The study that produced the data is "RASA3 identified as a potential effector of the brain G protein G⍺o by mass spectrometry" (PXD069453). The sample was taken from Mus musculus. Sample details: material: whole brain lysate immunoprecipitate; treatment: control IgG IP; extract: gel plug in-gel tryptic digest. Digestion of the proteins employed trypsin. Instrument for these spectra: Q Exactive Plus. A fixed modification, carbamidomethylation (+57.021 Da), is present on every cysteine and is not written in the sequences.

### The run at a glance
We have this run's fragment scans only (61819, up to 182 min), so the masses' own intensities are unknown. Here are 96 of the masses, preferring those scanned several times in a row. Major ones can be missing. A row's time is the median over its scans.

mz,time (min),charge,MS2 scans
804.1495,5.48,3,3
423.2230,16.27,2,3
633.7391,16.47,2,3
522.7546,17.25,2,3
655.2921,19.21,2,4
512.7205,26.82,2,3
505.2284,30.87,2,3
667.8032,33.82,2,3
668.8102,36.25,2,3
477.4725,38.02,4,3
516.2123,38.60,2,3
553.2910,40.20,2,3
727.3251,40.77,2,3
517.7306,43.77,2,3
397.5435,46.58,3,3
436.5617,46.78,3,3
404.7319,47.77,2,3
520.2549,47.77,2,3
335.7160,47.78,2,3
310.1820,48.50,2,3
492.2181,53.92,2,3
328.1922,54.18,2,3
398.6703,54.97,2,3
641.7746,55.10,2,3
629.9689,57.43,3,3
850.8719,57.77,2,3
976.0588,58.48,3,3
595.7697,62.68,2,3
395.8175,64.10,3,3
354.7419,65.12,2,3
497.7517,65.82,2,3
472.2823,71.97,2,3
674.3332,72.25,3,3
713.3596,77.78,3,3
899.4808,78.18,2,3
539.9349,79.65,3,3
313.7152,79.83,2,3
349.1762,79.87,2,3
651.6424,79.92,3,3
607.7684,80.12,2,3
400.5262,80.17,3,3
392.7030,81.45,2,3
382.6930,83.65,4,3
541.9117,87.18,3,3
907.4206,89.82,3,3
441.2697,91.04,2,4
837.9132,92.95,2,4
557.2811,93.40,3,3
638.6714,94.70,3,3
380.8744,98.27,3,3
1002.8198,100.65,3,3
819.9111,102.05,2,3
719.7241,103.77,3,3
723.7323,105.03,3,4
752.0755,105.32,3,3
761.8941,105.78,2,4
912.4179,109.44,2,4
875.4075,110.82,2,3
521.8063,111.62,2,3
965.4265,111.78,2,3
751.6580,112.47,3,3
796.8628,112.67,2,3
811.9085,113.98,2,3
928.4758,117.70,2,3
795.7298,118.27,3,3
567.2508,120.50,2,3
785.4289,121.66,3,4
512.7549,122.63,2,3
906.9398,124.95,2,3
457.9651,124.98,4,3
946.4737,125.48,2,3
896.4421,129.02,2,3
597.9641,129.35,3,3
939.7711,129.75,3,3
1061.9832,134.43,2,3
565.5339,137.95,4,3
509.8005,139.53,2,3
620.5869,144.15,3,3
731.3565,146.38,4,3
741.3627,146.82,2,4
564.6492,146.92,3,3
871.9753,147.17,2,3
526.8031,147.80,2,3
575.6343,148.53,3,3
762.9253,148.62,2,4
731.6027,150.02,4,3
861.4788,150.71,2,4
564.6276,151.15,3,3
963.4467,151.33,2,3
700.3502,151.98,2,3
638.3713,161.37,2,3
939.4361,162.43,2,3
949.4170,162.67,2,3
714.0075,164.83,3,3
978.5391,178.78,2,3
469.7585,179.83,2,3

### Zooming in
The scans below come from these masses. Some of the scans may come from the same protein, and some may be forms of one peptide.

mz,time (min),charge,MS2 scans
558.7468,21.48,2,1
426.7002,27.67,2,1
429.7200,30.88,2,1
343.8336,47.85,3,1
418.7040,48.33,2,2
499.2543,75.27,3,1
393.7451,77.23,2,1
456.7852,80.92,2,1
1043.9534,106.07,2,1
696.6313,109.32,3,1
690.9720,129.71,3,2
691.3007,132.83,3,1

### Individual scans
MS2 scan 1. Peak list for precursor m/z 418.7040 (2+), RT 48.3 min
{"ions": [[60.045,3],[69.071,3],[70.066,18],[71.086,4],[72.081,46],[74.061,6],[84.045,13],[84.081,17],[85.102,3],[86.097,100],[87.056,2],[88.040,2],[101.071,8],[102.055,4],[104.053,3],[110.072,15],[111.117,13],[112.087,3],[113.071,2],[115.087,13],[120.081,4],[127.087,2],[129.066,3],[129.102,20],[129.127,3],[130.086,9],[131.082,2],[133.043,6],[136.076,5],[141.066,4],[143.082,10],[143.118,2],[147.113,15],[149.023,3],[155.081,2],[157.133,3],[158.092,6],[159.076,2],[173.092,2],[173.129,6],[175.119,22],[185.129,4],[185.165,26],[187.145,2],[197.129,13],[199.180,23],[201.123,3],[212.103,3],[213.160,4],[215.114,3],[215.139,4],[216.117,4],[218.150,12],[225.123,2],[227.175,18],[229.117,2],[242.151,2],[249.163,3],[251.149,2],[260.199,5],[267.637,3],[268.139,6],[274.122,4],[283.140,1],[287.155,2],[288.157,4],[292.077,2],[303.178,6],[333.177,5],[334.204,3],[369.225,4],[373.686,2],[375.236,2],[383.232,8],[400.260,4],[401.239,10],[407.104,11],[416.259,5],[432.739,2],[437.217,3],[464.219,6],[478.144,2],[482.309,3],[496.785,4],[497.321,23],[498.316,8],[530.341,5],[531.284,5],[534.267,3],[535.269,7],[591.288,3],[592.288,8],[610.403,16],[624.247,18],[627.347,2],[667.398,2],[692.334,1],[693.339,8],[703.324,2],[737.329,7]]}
Peak labels:
147.113 → y1 +K
218.150 → y2 +A
333.177 → y3 +D
464.219 → y4 +M
624.247 → y5 +C
737.329 → y6 +L
213.160 → b2 +VL
129.102 → y1-H2O
130.086 → y1-NH3
201.123 → y2-NH3
185.165 → a2
407.104 → int. CMD
478.144 → int. CMDA
72.081 → imm(V)
84.081 → imm(K-NH3)
86.097 → imm(L/I)
88.040 → imm(D)
104.053 → imm(M)
133.043 → imm(C(cam))
Putative peptide: VLCMDAK
How sure: 99%
Protein: Succinate--CoA ligase [ADP-forming] subunit beta, mitochondrial (Sucla2, Q9Z2I9)

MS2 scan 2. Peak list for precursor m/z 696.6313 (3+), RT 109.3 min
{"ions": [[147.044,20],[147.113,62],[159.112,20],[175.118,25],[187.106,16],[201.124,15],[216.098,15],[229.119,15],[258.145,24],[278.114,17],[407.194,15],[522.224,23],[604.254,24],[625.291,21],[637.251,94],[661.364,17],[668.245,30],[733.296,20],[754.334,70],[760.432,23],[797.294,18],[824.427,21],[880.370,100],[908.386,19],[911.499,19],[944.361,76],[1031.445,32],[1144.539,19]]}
Peak labels:
175.118 → y1 +R
668.245 → y5
797.294 → y6 +E
944.361 → y7 +F
625.291 → b6
754.334 → b7 +E
1031.445 → b9 +YN
1144.539 → b10 +I
604.254 → y5-CH4SO
733.296 → y6-CH4SO
Putative peptide: THN(+0.98)SALEYNIFEGM(+15.99)ECR
How sure: 80%
Other possibilities: anything else, probability 20%
Protein: Dihydropyrimidinase-related protein 2 (Dpysl2, O08553), if the peptide is right

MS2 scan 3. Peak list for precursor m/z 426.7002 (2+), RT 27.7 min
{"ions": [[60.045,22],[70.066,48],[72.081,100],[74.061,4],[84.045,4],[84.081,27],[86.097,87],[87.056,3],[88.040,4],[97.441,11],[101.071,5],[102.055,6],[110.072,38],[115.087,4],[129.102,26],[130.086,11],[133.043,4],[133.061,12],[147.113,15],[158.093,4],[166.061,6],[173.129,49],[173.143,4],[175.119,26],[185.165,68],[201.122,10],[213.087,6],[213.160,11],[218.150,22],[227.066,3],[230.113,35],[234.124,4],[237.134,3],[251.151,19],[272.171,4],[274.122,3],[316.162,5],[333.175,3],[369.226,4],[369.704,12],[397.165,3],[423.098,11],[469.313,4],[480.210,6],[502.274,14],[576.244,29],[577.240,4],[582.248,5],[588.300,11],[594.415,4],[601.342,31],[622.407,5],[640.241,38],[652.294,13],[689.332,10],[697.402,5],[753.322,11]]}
Compared with scan 1, this peptide measures about 15.99 Da heavier. Recurring here: that scan's b2, y1, y2 and y3. Shifted by that mass: scan 1's y4 to 480.210, y5 to 640.241, y6 to 753.322.
Peak labels:
147.113 → y1 +K
218.150 → y2 +A
333.175 → y3 +D
480.210 → y4 +M(+15.99)
640.241 → y5 +C
753.322 → y6 +L
213.160 → b2 +VL
129.102 → y1-H2O
130.086 → y1-NH3
201.122 → y2-NH3
576.244 → y5-CH4SO
185.165 → a2
274.122 → int. LC
423.098 → int. CM(+15.99)D
72.081 → imm(V)
84.081 → imm(K-NH3)
86.097 → imm(L/I)
88.040 → imm(D)
133.043 → imm(C(cam))
Putative peptide: VLCM(+15.99)DAK
How sure: 99%
Protein: Succinate--CoA ligase [ADP-forming] subunit beta, mitochondrial (Sucla2, Q9Z2I9)

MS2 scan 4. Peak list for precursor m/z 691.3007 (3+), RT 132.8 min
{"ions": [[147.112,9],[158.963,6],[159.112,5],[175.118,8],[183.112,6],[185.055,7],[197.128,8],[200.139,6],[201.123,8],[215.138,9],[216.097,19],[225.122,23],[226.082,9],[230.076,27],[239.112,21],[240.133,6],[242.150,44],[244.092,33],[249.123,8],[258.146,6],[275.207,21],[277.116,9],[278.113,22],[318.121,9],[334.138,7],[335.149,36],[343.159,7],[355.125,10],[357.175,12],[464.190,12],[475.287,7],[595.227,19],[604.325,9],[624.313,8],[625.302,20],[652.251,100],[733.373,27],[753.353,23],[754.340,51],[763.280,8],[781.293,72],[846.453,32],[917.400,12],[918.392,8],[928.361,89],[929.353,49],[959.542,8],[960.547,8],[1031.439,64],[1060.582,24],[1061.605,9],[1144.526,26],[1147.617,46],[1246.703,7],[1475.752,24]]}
Peak labels:
175.118 → y1 +R
335.149 → y2 +C
464.190 → y3 +E
595.227 → y4 +M
652.251 → y5 +G
781.293 → y6 +E
928.361 → y7 +F
239.112 → b2 +TH
754.340 → b7
917.400 → b8 +Y
1031.439 → b9 +N
1144.526 → b10 +I
318.121 → y2-NH3
763.280 → y6-H2O
249.123 → int. FE-CO
277.116 → int. FE
278.113 → int. YN
334.138 → int. FEG
Putative peptide: THN(+0.98)SALEYNIFEGMECR
How sure: 85%
Other possibilities: THNSALEYN(+0.98)IFEGMECR, probability 5%
The doubt is over which residue is modified.
Protein: Dihydropyrimidinase-related protein 2 (Dpysl2, O08553)

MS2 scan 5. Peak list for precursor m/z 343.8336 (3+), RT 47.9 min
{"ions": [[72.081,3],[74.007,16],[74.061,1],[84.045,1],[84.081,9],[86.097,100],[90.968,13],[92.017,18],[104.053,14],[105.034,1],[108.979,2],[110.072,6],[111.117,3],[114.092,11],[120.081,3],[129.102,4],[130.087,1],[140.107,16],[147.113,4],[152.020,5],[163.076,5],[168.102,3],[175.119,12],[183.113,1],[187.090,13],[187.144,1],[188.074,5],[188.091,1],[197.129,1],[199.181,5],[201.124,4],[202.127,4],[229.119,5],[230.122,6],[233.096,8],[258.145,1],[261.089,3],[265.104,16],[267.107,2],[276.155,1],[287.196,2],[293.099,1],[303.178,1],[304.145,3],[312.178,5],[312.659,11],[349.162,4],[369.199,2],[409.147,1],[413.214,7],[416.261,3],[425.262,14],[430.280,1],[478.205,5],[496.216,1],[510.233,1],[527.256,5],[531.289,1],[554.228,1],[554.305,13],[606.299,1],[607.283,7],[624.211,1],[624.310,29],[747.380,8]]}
Peak labels:
147.113 → y1 +K
74.061 → y1^2+
607.283 → y5
304.145 → y5^2+
229.119 → b2 +ID
349.162 → b6^2+
129.102 → y1-H2O
130.087 → y1-NH3
201.124 → a2
84.045 → imm(E-H2O)
84.081 → imm(K-NH3)
86.097 → imm(L/I)
110.072 → imm(H)
Putative peptide: IDHGHHEGK
How sure: 90%
Protein: Alkaline phosphatase, tissue-nonspecific isozyme (Alpl, P09242)

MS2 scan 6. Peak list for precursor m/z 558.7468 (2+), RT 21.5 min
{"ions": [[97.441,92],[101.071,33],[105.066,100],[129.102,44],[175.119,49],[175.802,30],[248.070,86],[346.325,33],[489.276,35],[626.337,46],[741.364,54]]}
Peak labels:
175.119 → y1 +R
489.276 → y4 +LNS
626.337 → y5 +H
741.364 → y6 +D
248.070 → b2 +SC
101.071 → imm(Q)
Putative peptide: SCQDHLNSR
How sure: 99%
Protein: Spectrin beta chain (Sptbn4, E9PX29)

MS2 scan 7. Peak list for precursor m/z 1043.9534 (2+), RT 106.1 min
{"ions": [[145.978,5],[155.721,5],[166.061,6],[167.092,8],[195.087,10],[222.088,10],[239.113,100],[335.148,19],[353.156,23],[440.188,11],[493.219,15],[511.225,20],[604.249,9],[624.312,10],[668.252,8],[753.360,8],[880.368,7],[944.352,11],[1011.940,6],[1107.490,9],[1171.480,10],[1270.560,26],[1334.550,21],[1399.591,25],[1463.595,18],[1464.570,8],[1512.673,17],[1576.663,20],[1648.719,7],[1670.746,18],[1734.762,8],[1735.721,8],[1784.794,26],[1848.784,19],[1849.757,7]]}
Peak labels:
335.148 → y2 +CR
668.252 → y5 +GM(+15.99)E
944.352 → y7 +FE
1171.480 → y9 +NI
1334.550 → y10 +Y
1463.595 → y11 +E
1576.663 → y12 +L
1734.762 → y14 +SA
1848.784 → y15 +N
239.113 → b2 +TH
353.156 → b3 +N
440.188 → b4 +S
511.225 → b5 +A
624.312 → b6 +L
753.360 → b7 +E
604.249 → y5-CH4SO
1107.490 → y9-CH4SO
1399.591 → y11-CH4SO
1512.673 → y12-CH4SO
1670.746 → y14-CH4SO
1784.794 → y15-CH4SO
493.219 → b5-H2O
1735.721 → b15-NH3
Putative peptide: THNSALEYNIFEGM(+15.99)ECR
How sure: 99%
Protein: Dihydropyrimidinase-related protein 2 (Dpysl2, O08553)

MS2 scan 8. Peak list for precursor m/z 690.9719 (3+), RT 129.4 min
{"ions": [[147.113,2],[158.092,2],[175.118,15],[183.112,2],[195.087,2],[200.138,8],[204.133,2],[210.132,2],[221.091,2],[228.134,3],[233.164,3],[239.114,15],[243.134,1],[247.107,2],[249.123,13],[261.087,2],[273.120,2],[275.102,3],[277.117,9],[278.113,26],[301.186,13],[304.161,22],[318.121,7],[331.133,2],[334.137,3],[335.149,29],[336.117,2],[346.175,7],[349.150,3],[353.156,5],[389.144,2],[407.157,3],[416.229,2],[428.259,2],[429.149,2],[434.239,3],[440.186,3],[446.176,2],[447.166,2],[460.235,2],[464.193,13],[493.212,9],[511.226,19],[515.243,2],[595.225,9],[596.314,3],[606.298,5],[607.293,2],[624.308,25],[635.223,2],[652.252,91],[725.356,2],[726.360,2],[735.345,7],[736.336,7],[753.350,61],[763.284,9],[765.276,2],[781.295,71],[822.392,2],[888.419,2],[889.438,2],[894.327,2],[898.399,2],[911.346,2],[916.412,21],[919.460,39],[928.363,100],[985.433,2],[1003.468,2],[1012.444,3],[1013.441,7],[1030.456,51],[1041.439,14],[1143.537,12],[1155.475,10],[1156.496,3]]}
Against scan 4, this peptide measures about 0.99 Da lighter. Recurring here: scan 4's b2, y1, y2, y3, y4, y5, y6 and y7. Shifted by that mass: that scan's b7 to 753.350, b8 to 916.412, b9 to 1030.456, b10 to 1143.537.
Peak labels:
175.118 → y1 +R
335.149 → y2 +C
464.193 → y3 +E
595.225 → y4 +M
652.252 → y5 +G
781.295 → y6 +E
928.363 → y7 +F
1041.439 → y8 +I
985.433 → y16^2+
239.114 → b2 +TH
353.156 → b3 +N
440.186 → b4 +S
511.226 → b5 +A
624.308 → b6 +L
753.350 → b7 +E
916.412 → b8 +Y
1030.456 → b9 +N
1143.537 → b10 +I
158.092 → y1-NH3
318.121 → y2-NH3
446.176 → y3-H2O
447.166 → y3-NH3
635.223 → y5-NH3
763.284 → y6-H2O
493.212 → b5-H2O
247.107 → b5-H2O^2+
606.298 → b6-H2O
735.345 → b7-H2O
898.399 → b8-H2O
1012.444 → b9-H2O
596.314 → a6
725.356 → a7
888.419 → a8
200.138 → int. NI-CO
228.134 → int. NI
243.134 → int. LE
249.123 → int. FE-CO
261.087 → int. ME
273.120 → int. NSA
277.117 → int. FE
278.113 → int. YN
334.137 → int. FEG
389.144 → int. EYN-H2O
407.157 → int. EYN
Putative peptide: THNSALEYNIFEGMECR
How sure: 99%
Protein: Dihydropyrimidinase-related protein 2 (Dpysl2, O08553)

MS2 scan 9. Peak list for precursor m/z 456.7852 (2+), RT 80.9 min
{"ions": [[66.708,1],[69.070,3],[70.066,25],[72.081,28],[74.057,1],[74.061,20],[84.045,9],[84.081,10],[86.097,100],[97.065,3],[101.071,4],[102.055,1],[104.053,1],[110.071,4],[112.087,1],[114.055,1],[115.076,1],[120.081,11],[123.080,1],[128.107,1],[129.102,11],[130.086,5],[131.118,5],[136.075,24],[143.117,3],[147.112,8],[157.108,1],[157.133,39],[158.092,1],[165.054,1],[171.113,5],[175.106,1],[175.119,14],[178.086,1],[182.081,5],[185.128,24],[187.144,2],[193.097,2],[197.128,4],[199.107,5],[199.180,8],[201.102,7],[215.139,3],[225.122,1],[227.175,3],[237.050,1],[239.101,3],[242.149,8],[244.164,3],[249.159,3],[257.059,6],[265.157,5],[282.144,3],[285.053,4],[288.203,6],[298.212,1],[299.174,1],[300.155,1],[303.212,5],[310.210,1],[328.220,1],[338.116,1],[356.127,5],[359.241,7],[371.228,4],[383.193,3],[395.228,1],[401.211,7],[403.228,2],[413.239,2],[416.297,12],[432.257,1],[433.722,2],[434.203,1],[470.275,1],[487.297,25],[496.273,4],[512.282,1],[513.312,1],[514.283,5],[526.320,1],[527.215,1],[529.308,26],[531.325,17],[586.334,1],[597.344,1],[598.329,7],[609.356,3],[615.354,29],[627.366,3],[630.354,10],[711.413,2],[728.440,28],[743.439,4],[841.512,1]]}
Peak labels:
175.119 → y1 +R
288.203 → y2 +L
359.241 → y3 +A
487.297 → y4 +Q
615.354 → y5 +Q
728.440 → y6 +L
841.512 → y7 +L
185.128 → b2 +AL
298.212 → b3 +L
157.108 → y1-H2O
158.092 → y1-NH3
470.275 → y4-NH3
598.329 → y5-NH3
711.413 → y6-NH3
157.133 → a2
199.180 → int. LL-CO
227.175 → int. LL
242.149 → int. LQ
84.045 → imm(Q-NH3)
86.097 → imm(L/I)
101.071 → imm(Q)
112.087 → imm(R-NH3)
Putative peptide: ALLQQALR
How sure: 99%
Protein: Spectrin beta chain (Sptbn4, E9PX29)

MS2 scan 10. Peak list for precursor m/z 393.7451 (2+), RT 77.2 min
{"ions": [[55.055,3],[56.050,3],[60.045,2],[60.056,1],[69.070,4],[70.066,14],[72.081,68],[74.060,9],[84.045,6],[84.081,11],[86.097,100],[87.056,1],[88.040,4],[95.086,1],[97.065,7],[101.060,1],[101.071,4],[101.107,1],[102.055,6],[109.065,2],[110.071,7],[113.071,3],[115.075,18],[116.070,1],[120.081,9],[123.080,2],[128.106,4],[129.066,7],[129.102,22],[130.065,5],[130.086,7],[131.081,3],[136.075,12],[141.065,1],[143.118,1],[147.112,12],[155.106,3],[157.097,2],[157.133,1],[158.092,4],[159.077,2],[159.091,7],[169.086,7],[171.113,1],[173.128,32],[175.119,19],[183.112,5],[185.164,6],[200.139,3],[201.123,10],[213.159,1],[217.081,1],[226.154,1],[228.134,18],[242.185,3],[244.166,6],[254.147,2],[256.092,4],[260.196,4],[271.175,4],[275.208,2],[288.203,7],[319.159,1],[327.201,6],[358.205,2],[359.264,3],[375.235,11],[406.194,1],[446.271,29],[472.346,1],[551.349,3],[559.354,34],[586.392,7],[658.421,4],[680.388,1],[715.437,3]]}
Peak labels:
175.119 → y1 +R
288.203 → y2 +L
375.235 → y3 +S
446.271 → y4 +A
559.354 → y5 +L
658.421 → y6 +V
129.066 → b2 +AG
228.134 → b3 +V
158.092 → y1-NH3
271.175 → y2-NH3
358.205 → y3-NH3
101.071 → a2
200.139 → a3
129.102 → int. GV-CO
131.081 → int. AS-CO
141.065 → int. AS-H2O
157.097 → int. GV
159.077 → int. AS
173.128 → int. SL-CO
183.112 → int. SL-H2O
185.164 → int. VL-CO
201.123 → int. SL
213.159 → int. VL
60.045 → imm(S)
72.081 → imm(V)
86.097 → imm(L/I)
Putative peptide: AGVLASLR
How sure: 99%
Protein: Spectrin beta chain (Sptbn4, E9PX29)

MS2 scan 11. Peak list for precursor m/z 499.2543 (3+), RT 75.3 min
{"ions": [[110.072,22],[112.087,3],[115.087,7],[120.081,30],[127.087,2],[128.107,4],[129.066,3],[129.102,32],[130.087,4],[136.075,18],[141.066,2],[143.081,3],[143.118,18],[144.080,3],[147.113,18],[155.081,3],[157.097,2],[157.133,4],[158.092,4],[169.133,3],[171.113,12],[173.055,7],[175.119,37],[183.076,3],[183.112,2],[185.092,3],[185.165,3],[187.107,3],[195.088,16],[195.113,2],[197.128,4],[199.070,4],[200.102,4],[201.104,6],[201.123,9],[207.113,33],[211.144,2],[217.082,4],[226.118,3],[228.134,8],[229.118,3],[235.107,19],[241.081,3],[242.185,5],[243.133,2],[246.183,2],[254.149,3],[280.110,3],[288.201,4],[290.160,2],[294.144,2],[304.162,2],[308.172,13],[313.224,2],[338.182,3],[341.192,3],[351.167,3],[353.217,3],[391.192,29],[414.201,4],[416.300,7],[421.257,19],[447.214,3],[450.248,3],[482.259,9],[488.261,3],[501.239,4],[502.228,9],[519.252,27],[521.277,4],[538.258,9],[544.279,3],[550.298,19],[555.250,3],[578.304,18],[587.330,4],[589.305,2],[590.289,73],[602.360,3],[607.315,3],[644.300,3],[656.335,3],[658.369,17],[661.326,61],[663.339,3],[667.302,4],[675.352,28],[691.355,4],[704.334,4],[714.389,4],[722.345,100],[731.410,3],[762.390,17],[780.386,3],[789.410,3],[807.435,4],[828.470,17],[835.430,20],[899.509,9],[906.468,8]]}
Peak labels:
175.119 → y1 +R
304.162 → y2 +E
391.192 → y3 +S
519.252 → y4 +Q
590.289 → y5 +A
661.326 → y6 +A
538.258 → y10^2+
195.088 → b2 +HG
308.172 → b3 +L
421.257 → b4 +L
550.298 → b5 +E
607.315 → b6 +G
722.345 → b7 +D
835.430 → b8 +I
906.468 → b9 +A
158.092 → y1-NH3
501.239 → y4-H2O
502.228 → y4-NH3
644.300 → y6-NH3
290.160 → b3-H2O
589.305 → b6-H2O
704.334 → b7-H2O
544.279 → b11-H2O^2+
807.435 → a8
115.087 → int. AA-CO
143.081 → int. AA
143.118 → int. GL-CO
171.113 → int. GL
173.055 → int. GD
199.070 → int. SE-H2O
200.102 → int. AQ
201.123 → int. DI-CO
217.082 → int. SE
229.118 → int. DI
243.133 → int. LE
110.072 → imm(H)
112.087 → imm(R-NH3)
Putative peptide: HGLLEGDIAAQSER
How sure: 99%
Protein: Spectrin beta chain (Sptbn4, E9PX29)

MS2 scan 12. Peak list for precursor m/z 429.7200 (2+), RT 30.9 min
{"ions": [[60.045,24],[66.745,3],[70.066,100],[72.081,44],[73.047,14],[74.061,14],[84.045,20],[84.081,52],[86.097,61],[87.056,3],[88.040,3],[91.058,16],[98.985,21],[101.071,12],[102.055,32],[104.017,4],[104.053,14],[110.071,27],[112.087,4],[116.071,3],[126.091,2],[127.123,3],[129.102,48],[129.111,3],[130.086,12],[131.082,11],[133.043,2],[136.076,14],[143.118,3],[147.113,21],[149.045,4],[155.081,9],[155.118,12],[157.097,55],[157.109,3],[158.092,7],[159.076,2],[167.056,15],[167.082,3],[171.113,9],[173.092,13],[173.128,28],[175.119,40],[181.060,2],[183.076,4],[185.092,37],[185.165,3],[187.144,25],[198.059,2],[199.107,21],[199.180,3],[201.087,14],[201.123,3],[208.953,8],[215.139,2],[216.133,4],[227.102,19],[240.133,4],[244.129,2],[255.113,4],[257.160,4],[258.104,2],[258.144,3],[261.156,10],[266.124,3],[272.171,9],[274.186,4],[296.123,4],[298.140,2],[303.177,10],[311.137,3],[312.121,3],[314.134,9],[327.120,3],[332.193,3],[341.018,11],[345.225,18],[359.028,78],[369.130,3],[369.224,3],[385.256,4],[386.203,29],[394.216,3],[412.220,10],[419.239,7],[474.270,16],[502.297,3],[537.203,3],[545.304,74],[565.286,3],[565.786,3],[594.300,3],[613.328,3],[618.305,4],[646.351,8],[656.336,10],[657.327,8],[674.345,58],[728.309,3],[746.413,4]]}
Peak labels:
175.119 → y1 +R
274.186 → y2 +V
345.225 → y3 +A
474.270 → y4 +E
545.304 → y5 +A
674.345 → y6 +E
386.203 → y7^2+ +P
185.092 → b2 +SP
314.134 → b3 +E
157.109 → y1-H2O
158.092 → y1-NH3
257.160 → y2-NH3
656.336 → y6-H2O
167.082 → b2-H2O
296.123 → b3-H2O
60.045 → a1
157.097 → a2
298.140 → int. PEA
70.066 → imm(P)
72.081 → imm(V)
84.045 → imm(E-H2O)
102.055 → imm(E)
112.087 → imm(R-NH3)
Putative peptide: SPEAEAVR
How sure: 99%
Protein: Spectrin beta chain (Sptbn4, E9PX29)

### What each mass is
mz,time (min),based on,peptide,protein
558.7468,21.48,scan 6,SCQDHLNSR,Sptbn4
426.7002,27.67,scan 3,VLCM(+15.99)DAK,Sucla2
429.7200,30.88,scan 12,SPEAEAVR,Sptbn4
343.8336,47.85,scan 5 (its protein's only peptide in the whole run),IDHGHHEGK,Alpl (rests on one peptide)
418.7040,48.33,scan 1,VLCMDAK,Sucla2
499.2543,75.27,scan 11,HGLLEGDIAAQSER,Sptbn4
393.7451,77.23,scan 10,AGVLASLR,Sptbn4
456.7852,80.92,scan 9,ALLQQALR,Sptbn4
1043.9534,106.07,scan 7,THNSALEYNIFEGM(+15.99)ECR,Dpysl2
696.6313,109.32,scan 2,THN(+0.98)SALEYNIFEGM(+15.99)ECR (uncertain),"Dpysl2, if the peptide is right"
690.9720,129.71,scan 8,THNSALEYNIFEGMECR,Dpysl2
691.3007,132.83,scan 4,THN(+0.98)SALEYNIFEGMECR (site uncertain),Dpysl2

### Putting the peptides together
- Scans 6, 9, 10, 11 and 12: 5 peptides of Spectrin beta chain (Sptbn4, E9PX29). These scans cover residues 578-591, 709-716, 956-964 and 1574-1589 of its 2561 residues.